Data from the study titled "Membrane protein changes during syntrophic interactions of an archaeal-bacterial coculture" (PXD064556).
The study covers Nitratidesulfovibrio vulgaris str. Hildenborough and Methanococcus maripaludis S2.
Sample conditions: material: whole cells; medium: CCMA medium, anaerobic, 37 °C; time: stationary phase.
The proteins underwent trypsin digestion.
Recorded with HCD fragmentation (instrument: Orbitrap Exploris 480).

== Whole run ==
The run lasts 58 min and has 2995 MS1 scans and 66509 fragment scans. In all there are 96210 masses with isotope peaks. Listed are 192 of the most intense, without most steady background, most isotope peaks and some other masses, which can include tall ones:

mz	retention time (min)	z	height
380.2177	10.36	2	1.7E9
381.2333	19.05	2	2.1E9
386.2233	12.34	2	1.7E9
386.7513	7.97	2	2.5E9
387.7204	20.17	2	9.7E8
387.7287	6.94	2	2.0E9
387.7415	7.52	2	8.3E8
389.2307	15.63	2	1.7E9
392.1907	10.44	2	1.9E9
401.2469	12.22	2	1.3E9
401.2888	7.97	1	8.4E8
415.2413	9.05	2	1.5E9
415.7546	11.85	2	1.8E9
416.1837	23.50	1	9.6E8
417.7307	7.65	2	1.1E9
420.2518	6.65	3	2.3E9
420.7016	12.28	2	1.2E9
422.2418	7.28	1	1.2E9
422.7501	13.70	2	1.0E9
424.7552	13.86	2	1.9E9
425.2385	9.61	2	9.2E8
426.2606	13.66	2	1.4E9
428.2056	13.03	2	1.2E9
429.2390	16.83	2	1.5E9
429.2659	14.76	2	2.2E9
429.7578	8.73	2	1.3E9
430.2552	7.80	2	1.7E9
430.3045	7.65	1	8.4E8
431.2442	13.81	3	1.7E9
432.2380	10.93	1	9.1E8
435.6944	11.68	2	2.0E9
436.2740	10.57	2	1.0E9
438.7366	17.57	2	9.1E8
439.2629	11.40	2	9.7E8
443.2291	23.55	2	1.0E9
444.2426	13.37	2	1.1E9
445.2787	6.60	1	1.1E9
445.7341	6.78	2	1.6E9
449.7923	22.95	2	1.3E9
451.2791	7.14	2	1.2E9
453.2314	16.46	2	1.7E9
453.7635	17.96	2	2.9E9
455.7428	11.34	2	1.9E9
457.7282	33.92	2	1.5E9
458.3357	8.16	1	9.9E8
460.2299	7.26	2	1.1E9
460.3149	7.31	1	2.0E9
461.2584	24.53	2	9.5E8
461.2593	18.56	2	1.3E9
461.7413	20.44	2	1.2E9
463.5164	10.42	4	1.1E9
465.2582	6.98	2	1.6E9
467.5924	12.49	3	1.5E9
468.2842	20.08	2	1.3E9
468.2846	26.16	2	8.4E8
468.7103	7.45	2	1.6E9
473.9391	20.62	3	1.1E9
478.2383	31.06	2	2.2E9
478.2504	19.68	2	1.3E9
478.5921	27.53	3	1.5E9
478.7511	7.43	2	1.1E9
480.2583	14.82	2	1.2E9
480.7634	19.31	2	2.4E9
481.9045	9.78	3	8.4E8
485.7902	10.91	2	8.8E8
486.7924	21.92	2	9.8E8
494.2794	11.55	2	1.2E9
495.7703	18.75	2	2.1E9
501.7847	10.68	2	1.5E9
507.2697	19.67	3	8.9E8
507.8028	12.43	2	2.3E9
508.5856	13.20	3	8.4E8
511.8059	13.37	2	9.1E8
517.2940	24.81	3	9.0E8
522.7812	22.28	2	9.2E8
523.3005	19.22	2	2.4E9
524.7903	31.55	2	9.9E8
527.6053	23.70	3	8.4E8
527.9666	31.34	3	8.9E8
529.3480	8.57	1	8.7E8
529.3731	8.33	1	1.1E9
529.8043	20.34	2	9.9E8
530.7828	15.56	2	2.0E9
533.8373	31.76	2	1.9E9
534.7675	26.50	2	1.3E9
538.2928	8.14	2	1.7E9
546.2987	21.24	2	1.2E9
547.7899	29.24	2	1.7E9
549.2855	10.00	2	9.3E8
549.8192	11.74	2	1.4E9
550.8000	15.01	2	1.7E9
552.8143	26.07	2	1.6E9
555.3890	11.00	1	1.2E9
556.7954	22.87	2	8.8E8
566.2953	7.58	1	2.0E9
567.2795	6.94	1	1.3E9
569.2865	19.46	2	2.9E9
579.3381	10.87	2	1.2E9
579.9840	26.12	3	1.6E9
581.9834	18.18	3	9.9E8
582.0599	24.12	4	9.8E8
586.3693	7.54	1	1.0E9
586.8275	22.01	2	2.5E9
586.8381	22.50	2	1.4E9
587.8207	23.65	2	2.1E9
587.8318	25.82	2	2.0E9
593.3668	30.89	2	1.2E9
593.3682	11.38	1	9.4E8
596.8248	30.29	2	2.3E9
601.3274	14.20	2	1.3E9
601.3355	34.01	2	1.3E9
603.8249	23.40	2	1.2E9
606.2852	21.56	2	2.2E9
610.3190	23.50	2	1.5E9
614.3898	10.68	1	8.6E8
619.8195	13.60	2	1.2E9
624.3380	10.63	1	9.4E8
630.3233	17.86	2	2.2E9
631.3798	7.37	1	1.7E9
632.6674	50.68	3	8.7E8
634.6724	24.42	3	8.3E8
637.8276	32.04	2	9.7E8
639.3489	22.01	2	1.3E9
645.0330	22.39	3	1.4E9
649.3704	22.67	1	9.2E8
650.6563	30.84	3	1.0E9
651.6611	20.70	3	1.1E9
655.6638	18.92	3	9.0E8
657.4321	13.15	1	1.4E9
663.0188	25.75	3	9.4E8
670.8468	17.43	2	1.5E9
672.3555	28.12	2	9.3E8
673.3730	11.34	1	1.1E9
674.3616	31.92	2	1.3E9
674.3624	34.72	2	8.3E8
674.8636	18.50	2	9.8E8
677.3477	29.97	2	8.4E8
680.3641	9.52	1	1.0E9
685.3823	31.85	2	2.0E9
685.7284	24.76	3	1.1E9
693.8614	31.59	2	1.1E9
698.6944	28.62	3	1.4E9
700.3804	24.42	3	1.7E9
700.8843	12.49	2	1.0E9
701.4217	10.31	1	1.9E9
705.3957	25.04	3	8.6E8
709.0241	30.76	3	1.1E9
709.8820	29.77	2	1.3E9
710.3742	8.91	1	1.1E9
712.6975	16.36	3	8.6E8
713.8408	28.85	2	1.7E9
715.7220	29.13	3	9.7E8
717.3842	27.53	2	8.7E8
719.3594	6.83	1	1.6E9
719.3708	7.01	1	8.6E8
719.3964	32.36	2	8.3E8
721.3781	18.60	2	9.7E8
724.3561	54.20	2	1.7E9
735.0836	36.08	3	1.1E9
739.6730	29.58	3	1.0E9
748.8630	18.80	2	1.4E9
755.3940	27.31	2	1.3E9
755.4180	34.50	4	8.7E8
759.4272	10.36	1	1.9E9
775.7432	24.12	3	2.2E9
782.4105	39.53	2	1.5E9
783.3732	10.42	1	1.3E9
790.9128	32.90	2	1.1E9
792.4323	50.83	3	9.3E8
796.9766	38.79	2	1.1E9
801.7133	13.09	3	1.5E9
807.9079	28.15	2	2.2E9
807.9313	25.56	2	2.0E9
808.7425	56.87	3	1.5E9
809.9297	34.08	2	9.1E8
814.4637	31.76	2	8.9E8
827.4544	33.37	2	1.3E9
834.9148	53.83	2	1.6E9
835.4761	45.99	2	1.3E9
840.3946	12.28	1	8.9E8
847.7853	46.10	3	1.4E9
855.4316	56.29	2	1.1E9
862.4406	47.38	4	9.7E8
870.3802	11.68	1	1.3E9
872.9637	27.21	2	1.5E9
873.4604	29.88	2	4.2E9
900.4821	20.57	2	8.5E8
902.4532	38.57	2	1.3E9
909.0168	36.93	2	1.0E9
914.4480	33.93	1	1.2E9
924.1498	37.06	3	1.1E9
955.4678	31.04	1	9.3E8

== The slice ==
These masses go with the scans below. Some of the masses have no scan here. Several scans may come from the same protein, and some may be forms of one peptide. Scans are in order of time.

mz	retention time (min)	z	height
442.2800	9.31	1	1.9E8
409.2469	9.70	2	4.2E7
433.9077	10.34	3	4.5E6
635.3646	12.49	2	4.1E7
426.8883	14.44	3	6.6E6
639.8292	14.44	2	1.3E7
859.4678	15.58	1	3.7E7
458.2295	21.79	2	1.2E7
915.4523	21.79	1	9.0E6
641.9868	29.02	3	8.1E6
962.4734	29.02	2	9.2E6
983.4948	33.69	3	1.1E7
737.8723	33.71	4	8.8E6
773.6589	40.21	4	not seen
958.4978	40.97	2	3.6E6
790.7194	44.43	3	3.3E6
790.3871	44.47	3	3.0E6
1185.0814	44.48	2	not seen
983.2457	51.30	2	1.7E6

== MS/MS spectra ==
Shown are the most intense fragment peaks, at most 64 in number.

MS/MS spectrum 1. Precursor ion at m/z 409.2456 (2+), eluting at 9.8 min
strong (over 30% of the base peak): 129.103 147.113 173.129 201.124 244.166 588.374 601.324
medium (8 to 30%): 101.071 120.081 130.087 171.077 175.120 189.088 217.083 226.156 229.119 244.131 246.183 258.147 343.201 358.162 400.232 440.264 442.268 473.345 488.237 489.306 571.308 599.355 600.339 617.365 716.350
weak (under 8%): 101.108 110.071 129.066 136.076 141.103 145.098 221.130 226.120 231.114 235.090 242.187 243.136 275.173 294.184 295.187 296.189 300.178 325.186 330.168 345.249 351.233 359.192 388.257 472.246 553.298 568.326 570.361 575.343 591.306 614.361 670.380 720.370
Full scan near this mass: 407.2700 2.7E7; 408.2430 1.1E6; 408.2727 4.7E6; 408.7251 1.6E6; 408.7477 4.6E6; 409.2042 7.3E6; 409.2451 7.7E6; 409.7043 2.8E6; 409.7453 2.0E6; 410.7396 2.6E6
What each peak is: y1 (147.113), y2 (275.173), y3 (388.257), y4 (489.306), y5 (617.365), b2 (201.124), y1-H2O (129.103), y1-NH3 (130.087), y2-NH3 (258.147), y5-H2O (599.355), y5-NH3 (600.339), y5-H2O++ (300.178), a2 (173.129), internal-IQT-H2O (325.186), internal-IQT (343.201), imm. Q (101.071), imm. K (101.108)
Putative IDs:
  SIQTIQK, very strong
Source protein: Hydrogenase expression/formation protein (hypD, Q6M0I1, Methanococcus maripaludis)
Likely interfering peptide: TDLEDPK [z=2] - b2 (217.083), y2 (244.166), b3 (330.168), y3 (359.192), y4 (488.237), y5 (601.324), y6 (716.350)

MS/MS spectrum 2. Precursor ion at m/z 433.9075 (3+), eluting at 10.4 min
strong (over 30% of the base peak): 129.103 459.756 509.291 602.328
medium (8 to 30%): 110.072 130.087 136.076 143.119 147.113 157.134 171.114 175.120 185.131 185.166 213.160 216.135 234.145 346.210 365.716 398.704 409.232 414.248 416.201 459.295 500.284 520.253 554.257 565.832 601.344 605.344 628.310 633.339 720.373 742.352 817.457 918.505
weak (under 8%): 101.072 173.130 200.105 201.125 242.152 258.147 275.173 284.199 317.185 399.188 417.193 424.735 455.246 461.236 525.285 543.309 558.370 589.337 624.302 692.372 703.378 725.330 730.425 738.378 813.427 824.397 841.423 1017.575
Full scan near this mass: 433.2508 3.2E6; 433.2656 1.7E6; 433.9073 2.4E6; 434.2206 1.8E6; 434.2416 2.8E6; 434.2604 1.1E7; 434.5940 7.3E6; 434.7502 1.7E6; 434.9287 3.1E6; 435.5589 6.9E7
What each peak is: y1 (147.113), y2 (275.173), y3 (346.210), y4 (459.295), y5 (558.370), b6 (628.310), b7 (742.352), b8 (841.423), y1-NH3 (130.087), y2-NH3 (258.147), b5-NH3 (554.257), b7-NH3 (725.330), b8-NH3 (824.397), a2 (129.103), a8 (813.427), imm. Q (101.072)
Putative IDs:
  GVREEGNVIAQK, very strong
Source protein: Hydrogenase expression/formation protein (hypD, Q6M0I1, Methanococcus maripaludis)
Likely interfering peptide: VAIVTSKPQTTR [z=3] - b2 (171.114), y1 (175.120), b3 (284.199), y5 (602.328), y6 (730.425), y7 (817.457), y8 (918.505), y9 (1017.575)

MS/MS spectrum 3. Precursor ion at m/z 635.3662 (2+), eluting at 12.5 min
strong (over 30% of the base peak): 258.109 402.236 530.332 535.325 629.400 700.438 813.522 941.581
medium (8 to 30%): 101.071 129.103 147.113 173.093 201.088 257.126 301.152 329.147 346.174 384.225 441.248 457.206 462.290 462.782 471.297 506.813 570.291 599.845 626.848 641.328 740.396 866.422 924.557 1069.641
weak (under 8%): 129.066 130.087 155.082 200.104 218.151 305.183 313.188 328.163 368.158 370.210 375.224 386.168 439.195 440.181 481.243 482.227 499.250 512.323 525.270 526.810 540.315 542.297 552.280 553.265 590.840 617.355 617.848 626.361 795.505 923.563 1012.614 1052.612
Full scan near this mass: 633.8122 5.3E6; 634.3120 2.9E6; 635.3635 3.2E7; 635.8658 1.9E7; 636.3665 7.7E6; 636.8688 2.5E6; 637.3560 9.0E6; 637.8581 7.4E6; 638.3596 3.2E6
What each peak is: y1 (147.113), y3 (305.183), y4 (402.236), y5 (530.332), y10 (1069.641), y10++ (535.325), y11++ (599.845), b2 (201.088), b5 (525.270), b7 (740.396), y1-H2O (129.103), y1-NH3 (130.087), y4-H2O (384.225), y5-H2O (512.323), y10-NH3 (1052.612), y10-NH3++ (526.810), y11-H2O++ (590.840), a2 (173.093), prec-H2O++ (626.361), prec-NH3++ (626.848), internal-PGSK (370.210)
Putative IDs:
  AEK[+42.0106]PGSKKPTGK, moderate
  AKEPGSK[+42.0106]KPTGK, very weak

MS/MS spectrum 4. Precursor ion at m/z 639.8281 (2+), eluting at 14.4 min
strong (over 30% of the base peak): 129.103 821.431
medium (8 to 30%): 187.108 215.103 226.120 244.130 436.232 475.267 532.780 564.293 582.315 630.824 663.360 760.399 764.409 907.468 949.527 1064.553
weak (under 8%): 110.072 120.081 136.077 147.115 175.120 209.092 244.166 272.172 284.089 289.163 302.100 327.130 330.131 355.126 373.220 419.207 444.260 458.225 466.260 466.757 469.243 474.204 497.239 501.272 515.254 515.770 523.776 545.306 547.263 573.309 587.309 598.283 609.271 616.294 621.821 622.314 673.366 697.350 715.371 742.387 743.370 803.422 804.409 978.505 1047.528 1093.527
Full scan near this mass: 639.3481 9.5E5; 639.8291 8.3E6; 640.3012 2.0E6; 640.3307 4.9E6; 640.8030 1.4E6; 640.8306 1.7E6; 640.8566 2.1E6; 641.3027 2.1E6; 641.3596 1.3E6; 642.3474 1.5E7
What each peak is: y1 (175.120), y3 (289.163), y4 (436.232), y5 (564.293), y6 (663.360), y7 (764.409), y8 (821.431), y9 (949.527), y9++ (475.267), y10 (1064.553), y10++ (532.780), y11++ (582.315), b2 (215.103), b3 (330.131), b4 (458.225), b5 (515.254), b6 (616.294), b7 (715.371), y4-NH3 (419.207), y5-NH3 (547.263), y8-H2O (803.422), y8-NH3 (804.409), y9-H2O++ (466.260), y9-NH3++ (466.757), y10-H2O++ (523.776), y11-H2O++ (573.309), b5-H2O (497.239), b6-H2O (598.283), b7-H2O (697.350), a2 (187.108), prec-H2O++ (630.824), internal-DK (244.130), imm. F (120.081)
Putative IDs:
  DVDKGTVQFGGR, very strong
Source protein: Lipoprotein, putative (DVU_2497, Q728V5, Nitratidesulfovibrio vulgaris)
Likely interfering peptide: EGDAFSQTATPR [z=2] - y2 (272.172), b3 (302.100), y3 (373.220), y4 (444.260), y5 (545.306), y6 (673.366), y7 (760.399), y8 (907.468), y9 (978.505), y10 (1093.527)

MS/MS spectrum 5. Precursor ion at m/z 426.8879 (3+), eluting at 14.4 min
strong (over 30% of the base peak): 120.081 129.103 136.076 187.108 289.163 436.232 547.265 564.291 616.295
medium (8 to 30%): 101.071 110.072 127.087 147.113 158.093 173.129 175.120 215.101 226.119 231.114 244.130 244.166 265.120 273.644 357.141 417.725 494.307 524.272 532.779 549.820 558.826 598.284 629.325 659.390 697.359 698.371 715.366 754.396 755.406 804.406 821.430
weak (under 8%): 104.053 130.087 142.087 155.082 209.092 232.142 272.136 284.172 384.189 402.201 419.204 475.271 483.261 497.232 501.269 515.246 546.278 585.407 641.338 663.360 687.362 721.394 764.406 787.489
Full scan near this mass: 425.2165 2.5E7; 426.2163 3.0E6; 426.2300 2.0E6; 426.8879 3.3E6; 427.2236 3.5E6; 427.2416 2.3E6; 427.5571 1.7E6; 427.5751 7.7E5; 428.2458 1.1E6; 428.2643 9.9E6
Same neutral mass as scan 4, at another charge and at about the same time. Recurring here: that scan's y3, y4, y5, y6, y7, y8, y9++ and y10++.
What each peak is: y1 (175.120), y2 (232.142), y3 (289.163), y4 (436.232), y5 (564.291), y6 (663.360), y7 (764.406), y8 (821.430), y9++ (475.271), y10++ (532.779), b2 (215.101), b5 (515.246), b6 (616.295), b7 (715.366), y1-NH3 (158.093), y3-NH3 (272.136), y4-NH3 (419.204), y5-NH3 (547.265), y8-NH3 (804.406), y10-NH3++ (524.272), b5-H2O (497.232), b6-H2O (598.284), b7-H2O (697.359), a2 (187.108), internal-DK (244.130), internal-DKGT (402.201), imm. Q (101.071), imm. F (120.081)
Putative IDs:
  DVDKGTVQFGGR, very strong
Source protein: Lipoprotein, putative (DVU_2497, Q728V5, Nitratidesulfovibrio vulgaris)

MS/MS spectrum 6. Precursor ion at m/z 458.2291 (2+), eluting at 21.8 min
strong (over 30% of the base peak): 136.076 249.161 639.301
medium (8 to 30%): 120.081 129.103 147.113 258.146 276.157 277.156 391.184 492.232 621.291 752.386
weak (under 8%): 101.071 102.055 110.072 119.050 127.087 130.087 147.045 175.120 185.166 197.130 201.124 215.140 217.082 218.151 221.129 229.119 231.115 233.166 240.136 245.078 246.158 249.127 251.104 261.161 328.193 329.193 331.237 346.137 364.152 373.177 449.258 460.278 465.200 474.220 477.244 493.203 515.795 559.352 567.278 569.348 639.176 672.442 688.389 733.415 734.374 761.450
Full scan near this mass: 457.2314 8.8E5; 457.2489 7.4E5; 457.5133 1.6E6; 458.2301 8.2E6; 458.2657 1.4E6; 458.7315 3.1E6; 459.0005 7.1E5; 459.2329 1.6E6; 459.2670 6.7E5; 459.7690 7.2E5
What each peak is: y1 (147.113), y2 (276.157), y3 (391.184), y4 (492.232), y5 (639.301), y6 (752.386), b2 (277.156), y1-H2O (129.103), y1-NH3 (130.087), y2-H2O (258.146), y3-H2O (373.177), y4-H2O (474.220), y5-H2O (621.291), y6-H2O (734.374), a2 (249.161), internal-TD (217.082), internal-FT-CO (221.129), internal-FT-H2O (231.115), internal-LF-CO (233.166), internal-DE (245.078), internal-FT (249.127), internal-LF (261.161), internal-FTD (364.152), imm. E (102.055), imm. F (120.081), imm. Y (136.076)
Putative IDs:
  YLFTDEK, very strong
Source protein: Lipoprotein, putative (DVU_2497, Q728V5, Nitratidesulfovibrio vulgaris)

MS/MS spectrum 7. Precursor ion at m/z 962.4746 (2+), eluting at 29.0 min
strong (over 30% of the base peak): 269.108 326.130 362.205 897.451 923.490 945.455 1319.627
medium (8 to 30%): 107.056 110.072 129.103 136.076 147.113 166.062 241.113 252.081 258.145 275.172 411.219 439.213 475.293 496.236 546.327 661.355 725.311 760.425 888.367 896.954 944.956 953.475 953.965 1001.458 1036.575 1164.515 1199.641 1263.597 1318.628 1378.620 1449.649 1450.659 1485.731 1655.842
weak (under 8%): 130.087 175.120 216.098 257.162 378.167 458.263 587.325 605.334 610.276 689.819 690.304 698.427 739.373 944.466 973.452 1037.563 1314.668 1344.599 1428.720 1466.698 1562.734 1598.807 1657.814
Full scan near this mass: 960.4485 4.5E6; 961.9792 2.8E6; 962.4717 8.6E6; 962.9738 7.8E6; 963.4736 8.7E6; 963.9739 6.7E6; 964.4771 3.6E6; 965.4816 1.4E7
What each peak is: y1 (147.113), y2 (275.172), y3 (362.205), y4 (475.293), y5 (546.327), y6 (661.355), y7 (760.425), y8 (923.490), y9 (1036.575), y10 (1199.641), y11 (1314.668), y12 (1428.720), y13 (1485.731), y14 (1598.807), y15 (1655.842), y16++ (896.954), b2 (269.108), b3 (326.130), b4 (439.213), b5 (496.236), b6 (610.276), b7 (725.311), b8 (888.367), b9 (1001.458), b10 (1164.515), b11 (1263.597), b12 (1378.620), b12++ (689.819), b13 (1449.649), b14 (1562.734), y1-H2O (129.103), y1-NH3 (130.087), y2-H2O (257.162), y2-NH3 (258.145), y4-NH3 (458.263), a2 (241.113), a4 (411.219), prec-H2O++ (953.475), prec-NH3++ (953.965), internal-SQ (216.098), internal-YVD (378.167), imm. H (110.072), imm. Y (136.076), y16++ isotope (897.451), b13 isotope (1450.659)
Putative IDs:
  MHGLGNDYIYVDAISQK, very strong
Source protein: Diaminopimelate epimerase (dapF, Q6LYS1, Methanococcus maripaludis)

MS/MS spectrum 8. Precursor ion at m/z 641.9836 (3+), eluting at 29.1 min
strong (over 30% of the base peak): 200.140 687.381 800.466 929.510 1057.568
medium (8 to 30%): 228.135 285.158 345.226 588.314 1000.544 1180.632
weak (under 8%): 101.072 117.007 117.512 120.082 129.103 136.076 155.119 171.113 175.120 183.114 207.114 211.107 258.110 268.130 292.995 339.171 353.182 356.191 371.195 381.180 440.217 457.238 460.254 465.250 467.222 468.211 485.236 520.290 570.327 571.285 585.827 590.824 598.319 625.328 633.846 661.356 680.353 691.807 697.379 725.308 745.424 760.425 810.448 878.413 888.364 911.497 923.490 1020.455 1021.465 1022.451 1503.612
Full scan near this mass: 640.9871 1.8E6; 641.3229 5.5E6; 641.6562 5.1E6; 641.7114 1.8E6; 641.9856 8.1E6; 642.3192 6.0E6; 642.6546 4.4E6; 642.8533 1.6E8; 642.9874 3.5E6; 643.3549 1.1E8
Same neutral mass as scan 7, at another charge and at about the same time. The peaks in common include that scan's b7, b8, y6, y7 and y8.
What each peak is: y6 (661.356), y7 (760.425), y8 (923.490), b7 (725.308), b8 (888.364), y1-H2O (129.103), b4-H2O++ (211.107), imm. Q (101.072), imm. Y (136.076)
Putative IDs:
  MHGLGNDYIYVDAISQK, strong
Source protein: Diaminopimelate epimerase (dapF, Q6LYS1, Methanococcus maripaludis)
Likely interfering peptide: NLGAEIVQDGLR [z=2] - y1 (175.120), b2 (228.135), b3 (285.158), y3 (345.226), y4 (460.254), b5 (485.236), y5 (588.314), b6 (598.319), y6 (687.381), y7 (800.466), y8 (929.510), y9 (1000.544), y10 (1057.568)

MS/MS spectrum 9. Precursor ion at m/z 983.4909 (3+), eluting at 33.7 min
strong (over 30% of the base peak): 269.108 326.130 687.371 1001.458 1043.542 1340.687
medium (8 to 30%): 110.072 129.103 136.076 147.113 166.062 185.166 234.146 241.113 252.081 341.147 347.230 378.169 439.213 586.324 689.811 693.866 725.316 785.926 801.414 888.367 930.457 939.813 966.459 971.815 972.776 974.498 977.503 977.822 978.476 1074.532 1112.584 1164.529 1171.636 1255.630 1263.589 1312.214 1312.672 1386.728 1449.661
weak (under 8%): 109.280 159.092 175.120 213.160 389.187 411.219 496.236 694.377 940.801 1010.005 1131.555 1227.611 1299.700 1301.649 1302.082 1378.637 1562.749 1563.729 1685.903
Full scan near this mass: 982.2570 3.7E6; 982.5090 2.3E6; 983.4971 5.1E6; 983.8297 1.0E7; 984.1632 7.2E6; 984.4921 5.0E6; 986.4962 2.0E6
Against scan 7, the neutral mass is about 1024.52 Da heavier. Recurring here: that scan's b8, b9, b10, b11, b12++, b13, b14 and y1. Shifted by that mass: scan 7's y2 to 1299.700 (y11 here), y3 to 1386.728 (y12 here).
What each peak is: y1 (147.113), y2 (234.146), y3 (347.230), y6 (687.371), y7 (801.414), y8 (930.457), y9 (1043.542), y10 (1171.636), y10++ (586.324), y11 (1299.700), y12 (1386.728), y12++ (693.866), y14++ (785.926), y17++ (974.498), y19++ (1112.584), y22++ (1255.630), y24++ (1340.687), y25+++ (939.813), b2 (269.108), b3 (326.130), b4 (439.213), b5 (496.236), b7 (725.316), b8 (888.367), b9 (1001.458), b10 (1164.529), b11 (1263.589), b12++ (689.811), b13 (1449.661), b14 (1562.749), b18++ (1010.005), b19++ (1074.532), b20++ (1131.555), y1-H2O (129.103), a2 (241.113), a4 (411.219), prec-NH3+++ (977.822), internal-ENP (341.147), internal-YVD (378.169), imm. H (110.072), imm. Y (136.076)
Putative IDs:
  MHGLGNDYIYVDAISQKIENPNEISK, very strong
Source protein: Diaminopimelate epimerase (dapF, Q6LYS1, Methanococcus maripaludis)

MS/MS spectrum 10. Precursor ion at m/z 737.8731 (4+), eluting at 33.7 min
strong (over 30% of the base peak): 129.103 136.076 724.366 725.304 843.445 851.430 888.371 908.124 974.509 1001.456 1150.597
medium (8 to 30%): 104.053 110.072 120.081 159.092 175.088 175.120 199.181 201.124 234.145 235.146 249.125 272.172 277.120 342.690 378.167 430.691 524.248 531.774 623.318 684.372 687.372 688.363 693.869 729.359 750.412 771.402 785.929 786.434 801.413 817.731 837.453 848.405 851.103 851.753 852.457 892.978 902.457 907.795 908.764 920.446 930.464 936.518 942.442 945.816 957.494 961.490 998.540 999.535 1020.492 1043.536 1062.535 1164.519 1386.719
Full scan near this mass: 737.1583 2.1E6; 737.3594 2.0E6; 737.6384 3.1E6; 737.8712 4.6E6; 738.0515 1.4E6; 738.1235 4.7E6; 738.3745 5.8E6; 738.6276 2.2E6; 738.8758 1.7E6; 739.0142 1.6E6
Same neutral mass as scan 9, in a different charge state and at about the same time. The peaks in common include scan 9's y6, y7, y8, y9, y12, y12++, y14++ and y17++.
What each peak is: y2 (234.145), y6 (687.372), y7 (801.413), y8 (930.464), y9 (1043.536), y12 (1386.719), y12++ (693.869), y13++ (750.412), y14++ (785.929), y15++ (843.445), y16++ (892.978), y17++ (974.509), b7 (725.304), b8 (888.371), b9 (1001.456), b10 (1164.519), y1-H2O (129.103), internal-YVD (378.167), imm. M (104.053), imm. H (110.072), imm. Y (136.076), y14++ isotope (786.434)
Putative IDs:
  MHGLGNDYIYVDAISQKIENPNEISK, very strong
Source protein: Diaminopimelate epimerase (dapF, Q6LYS1, Methanococcus maripaludis)

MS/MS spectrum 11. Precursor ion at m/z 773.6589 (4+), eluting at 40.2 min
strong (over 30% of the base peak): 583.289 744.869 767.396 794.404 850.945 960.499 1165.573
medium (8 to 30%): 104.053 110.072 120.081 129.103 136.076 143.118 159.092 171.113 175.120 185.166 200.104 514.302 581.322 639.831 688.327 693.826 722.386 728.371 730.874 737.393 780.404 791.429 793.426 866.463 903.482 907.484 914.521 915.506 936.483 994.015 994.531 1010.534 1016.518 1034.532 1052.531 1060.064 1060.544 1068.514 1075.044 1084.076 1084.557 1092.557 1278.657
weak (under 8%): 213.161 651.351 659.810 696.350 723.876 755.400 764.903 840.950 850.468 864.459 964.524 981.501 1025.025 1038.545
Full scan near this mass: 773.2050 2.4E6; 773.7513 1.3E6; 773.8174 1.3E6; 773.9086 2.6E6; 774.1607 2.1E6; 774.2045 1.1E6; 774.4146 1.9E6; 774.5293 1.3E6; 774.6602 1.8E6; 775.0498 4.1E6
What each peak is: y1 (175.120), y4 (581.322), y5 (696.350), y6 (767.396), y7 (866.463), y8 (981.501), y9 (1068.514), y10 (1165.573), y10++ (583.289), y11 (1278.657), y11++ (639.831), b12++ (659.810), b13++ (688.327), b14++ (744.869), b15++ (794.404), b16++ (850.945), b17++ (907.484), y15-NH3++ (850.468), internal-GI-CO (143.118), internal-GI (171.113), internal-LV-CO (185.166), internal-LV (213.161), imm. M (104.053), imm. H (110.072), imm. F (120.081)
Putative IDs:
  FVSDRHFGIGSDGLVLILPSDVADFKMR, very strong
Source protein: Diaminopimelate epimerase (dapF, Q6LYS1, Methanococcus maripaludis)

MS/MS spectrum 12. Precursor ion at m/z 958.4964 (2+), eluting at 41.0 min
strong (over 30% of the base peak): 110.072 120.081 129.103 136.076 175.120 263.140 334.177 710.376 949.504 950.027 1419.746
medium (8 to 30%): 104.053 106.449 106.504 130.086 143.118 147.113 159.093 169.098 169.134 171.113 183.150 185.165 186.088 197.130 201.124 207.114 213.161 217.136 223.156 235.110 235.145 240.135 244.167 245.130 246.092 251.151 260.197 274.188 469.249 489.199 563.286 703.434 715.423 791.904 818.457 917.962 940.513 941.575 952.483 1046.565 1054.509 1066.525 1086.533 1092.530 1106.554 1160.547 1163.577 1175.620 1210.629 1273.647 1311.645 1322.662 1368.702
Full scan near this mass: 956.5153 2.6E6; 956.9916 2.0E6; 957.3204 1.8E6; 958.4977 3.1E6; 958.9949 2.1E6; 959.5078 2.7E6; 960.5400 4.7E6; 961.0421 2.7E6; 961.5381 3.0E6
What each peak is: y1 (147.113), y2 (260.197), y7 (703.434), y8 (818.457), y10 (1046.565), y11 (1175.620), y13 (1419.746), y13++ (710.376), y14++ (791.904), b2 (263.140), b3 (334.177), y1-H2O (129.103), y1-NH3 (130.086), b2-H2O (245.130), a2 (235.145), internal-LV-CO (185.165), internal-SL (201.124), internal-YA-CO (207.114), internal-LV (213.161), internal-YA (235.110), internal-PFED (489.199), imm. F (120.081), imm. Y (136.076)
Putative IDs:
  VYAYPFEDIDGSSLVLK, very strong
Source protein: histidine kinase (DVU_0680, Q72E98, Nitratidesulfovibrio vulgaris)

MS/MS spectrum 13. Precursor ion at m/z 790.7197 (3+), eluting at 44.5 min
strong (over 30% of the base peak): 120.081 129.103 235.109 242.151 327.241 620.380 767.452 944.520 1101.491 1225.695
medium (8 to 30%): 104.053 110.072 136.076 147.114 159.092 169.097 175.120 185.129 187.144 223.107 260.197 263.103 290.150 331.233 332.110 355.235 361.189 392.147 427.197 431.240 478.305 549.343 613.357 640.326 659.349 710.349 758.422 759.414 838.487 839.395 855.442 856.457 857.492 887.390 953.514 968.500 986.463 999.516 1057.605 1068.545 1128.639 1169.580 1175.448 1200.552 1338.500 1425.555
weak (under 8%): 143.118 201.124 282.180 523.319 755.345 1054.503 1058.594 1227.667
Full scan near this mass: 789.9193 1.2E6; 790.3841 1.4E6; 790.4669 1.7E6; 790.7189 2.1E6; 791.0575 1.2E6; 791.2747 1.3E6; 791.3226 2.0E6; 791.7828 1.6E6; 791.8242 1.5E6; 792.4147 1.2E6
What each peak is: y1 (147.114), y2 (260.197), y3 (331.233), y4 (478.305), y5 (549.343), y6 (620.380), y7 (767.452), y8 (838.487), y9 (953.514), y10 (1068.545), y11 (1169.580), b2 (263.103), b3 (392.147), b8 (887.390), b9 (986.463), b10 (1101.491), b11 (1200.552), y1-H2O (129.103), a2 (235.109), internal-AL (185.129), internal-VT (201.124), internal-AFA (290.150), internal-TDD (332.110), internal-AFAA (361.189), imm. H (110.072), imm. F (120.081)
Putative IDs:
  DFEASTHVVDVTDDAFAAFALK isolated at M+1, very strong
Source protein: Lipoprotein, putative (DVU_2497, Q728V5, Nitratidesulfovibrio vulgaris)

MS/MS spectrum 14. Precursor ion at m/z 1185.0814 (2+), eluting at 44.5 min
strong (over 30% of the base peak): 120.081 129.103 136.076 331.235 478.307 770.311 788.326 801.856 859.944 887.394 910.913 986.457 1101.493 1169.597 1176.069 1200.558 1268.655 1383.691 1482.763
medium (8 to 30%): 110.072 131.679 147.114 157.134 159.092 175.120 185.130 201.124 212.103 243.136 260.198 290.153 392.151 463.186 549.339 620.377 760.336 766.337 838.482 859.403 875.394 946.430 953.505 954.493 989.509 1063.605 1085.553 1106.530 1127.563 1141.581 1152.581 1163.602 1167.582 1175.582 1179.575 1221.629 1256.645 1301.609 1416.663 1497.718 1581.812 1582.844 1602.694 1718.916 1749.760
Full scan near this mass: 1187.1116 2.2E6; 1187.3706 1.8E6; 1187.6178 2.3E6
What each peak is: y1 (147.114), y2 (260.198), y3 (331.235), y4 (478.307), y5 (549.339), y6 (620.377), y8 (838.482), y9 (953.505), y11 (1169.597), y12 (1268.655), y13 (1383.691), y14 (1482.763), y15 (1581.812), y16 (1718.916), y16++ (859.944), y19++ (989.509), y21++ (1127.563), b3 (392.151), b4 (463.186), b7 (788.326), b8 (887.394), b9 (986.457), b10 (1101.493), b11 (1200.558), b12 (1301.609), b13 (1416.663), b14++ (766.337), b15 (1602.694), b15++ (801.856), b16 (1749.760), b16++ (875.394), b17++ (910.913), b18++ (946.430), y1-H2O (129.103), y11-NH3 (1152.581), b7-H2O (770.311), a7 (760.336), a8 (859.403), prec-H2O++ (1176.069), internal-AL-CO (157.134), internal-AL (185.130), internal-VT (201.124), internal-AFA (290.153), imm. H (110.072), imm. F (120.081)
Putative IDs:
  DFEASTHVVDVTDDAFAAFALK, very strong
Source protein: Lipoprotein, putative (DVU_2497, Q728V5, Nitratidesulfovibrio vulgaris)

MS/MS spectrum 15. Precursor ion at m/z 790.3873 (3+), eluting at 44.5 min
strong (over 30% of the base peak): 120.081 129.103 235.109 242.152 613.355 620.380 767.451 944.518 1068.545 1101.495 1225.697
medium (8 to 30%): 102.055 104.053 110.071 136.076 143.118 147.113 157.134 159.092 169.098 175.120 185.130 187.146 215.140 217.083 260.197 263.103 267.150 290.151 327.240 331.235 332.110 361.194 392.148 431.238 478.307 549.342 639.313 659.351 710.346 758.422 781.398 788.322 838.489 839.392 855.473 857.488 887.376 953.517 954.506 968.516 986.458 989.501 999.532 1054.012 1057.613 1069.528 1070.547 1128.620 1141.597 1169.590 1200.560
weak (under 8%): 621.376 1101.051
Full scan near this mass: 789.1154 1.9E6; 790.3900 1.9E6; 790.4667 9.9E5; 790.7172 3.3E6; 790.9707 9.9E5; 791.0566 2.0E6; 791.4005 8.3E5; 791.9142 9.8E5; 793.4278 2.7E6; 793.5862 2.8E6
Same neutral mass as scan 14, in a different charge state and at about the same time. Recurring here: that scan's y3, y4, y5, y6, y8, y9, y11 and y19++.
What each peak is: y1 (147.113), y2 (260.197), y3 (331.235), y4 (478.307), y5 (549.342), y6 (620.380), y7 (767.451), y8 (838.489), y9 (953.517), y10 (1068.545), y11 (1169.590), y19++ (989.501), y20++ (1054.012), b2 (263.103), b3 (392.148), b7 (788.322), b8 (887.376), b9 (986.458), b10 (1101.495), b11 (1200.560), y1-H2O (129.103), a2 (235.109), internal-AL-CO (157.134), internal-AL (185.130), internal-TD (217.083), internal-AFA (290.151), internal-TDD (332.110), imm. E (102.055), imm. H (110.071), imm. F (120.081)
Putative IDs:
  DFEASTHVVDVTDDAFAAFALK, very strong
Source protein: Lipoprotein, putative (DVU_2497, Q728V5, Nitratidesulfovibrio vulgaris)

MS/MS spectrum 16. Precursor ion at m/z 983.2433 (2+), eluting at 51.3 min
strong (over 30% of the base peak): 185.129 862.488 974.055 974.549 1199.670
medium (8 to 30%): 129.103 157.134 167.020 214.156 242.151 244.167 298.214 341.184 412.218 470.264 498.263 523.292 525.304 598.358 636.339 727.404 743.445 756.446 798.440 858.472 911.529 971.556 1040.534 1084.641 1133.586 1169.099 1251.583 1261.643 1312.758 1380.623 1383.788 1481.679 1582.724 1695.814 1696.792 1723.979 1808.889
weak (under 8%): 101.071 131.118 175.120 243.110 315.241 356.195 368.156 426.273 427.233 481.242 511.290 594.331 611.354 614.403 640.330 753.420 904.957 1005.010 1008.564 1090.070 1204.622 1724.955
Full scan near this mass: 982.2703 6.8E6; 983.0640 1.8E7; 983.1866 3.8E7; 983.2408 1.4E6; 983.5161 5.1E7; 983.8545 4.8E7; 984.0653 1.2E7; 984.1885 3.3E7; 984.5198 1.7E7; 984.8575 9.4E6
What each peak is: none
Putative IDs: unknown
Part of the spectrum fits: QLPDKAIDLIDEAAALIR [z=2] - y1 (175.120), b2 (242.151), y6 (614.403), y7 (743.445), y8 (858.472), y9 (971.556), y10 (1084.641), y11 (1199.670), y13 (1383.788)

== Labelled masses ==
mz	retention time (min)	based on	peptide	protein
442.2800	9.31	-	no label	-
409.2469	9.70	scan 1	SIQTIQK	hypD
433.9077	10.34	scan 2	GVREEGNVIAQK	hypD
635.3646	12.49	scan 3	AEK[+42.0106]PGSKKPTGK (uncertain)	-
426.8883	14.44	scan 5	DVDKGTVQFGGR	Lipoprotein, putative (Q728V5)
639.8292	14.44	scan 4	DVDKGTVQFGGR	Lipoprotein, putative (Q728V5)
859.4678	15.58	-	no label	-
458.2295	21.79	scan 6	YLFTDEK	Lipoprotein, putative (Q728V5)
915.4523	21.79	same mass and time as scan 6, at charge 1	YLFTDEK	Lipoprotein, putative (Q728V5)
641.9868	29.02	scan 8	MHGLGNDYIYVDAISQK	dapF
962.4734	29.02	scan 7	MHGLGNDYIYVDAISQK	dapF
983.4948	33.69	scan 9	MHGLGNDYIYVDAISQKIENPNEISK	dapF
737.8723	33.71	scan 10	MHGLGNDYIYVDAISQKIENPNEISK	dapF
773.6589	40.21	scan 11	FVSDRHFGIGSDGLVLILPSDVADFKMR	dapF
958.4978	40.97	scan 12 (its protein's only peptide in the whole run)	VYAYPFEDIDGSSLVLK	histidine kinase (Q72E98) (rests on one peptide)
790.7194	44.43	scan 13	DFEASTHVVDVTDDAFAAFALK isolated at M+1	Lipoprotein, putative (Q728V5)
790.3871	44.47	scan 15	DFEASTHVVDVTDDAFAAFALK	Lipoprotein, putative (Q728V5)
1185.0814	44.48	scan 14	DFEASTHVVDVTDDAFAAFALK	Lipoprotein, putative (Q728V5)
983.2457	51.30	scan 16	no label	-

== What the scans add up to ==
- Scans 1 and 2: 2 peptides of Hydrogenase expression/formation protein (hypD, Q6M0I1, Methanococcus maripaludis). These scans cover residues 17-23 and 248-259 of its 360 residues.
- Scans 4, 5, 6, 13, 14 and 15: 3 peptides of Lipoprotein, putative (DVU_2497, Q728V5, Nitratidesulfovibrio vulgaris). These scans cover residues 107-140 and 238-244 of its 244 residues.
- Scans 7, 8, 9, 10 and 11: 3 peptides of Diaminopimelate epimerase (dapF, Q6LYS1, Methanococcus maripaludis). These scans cover residues 6-59 of its 277 residues.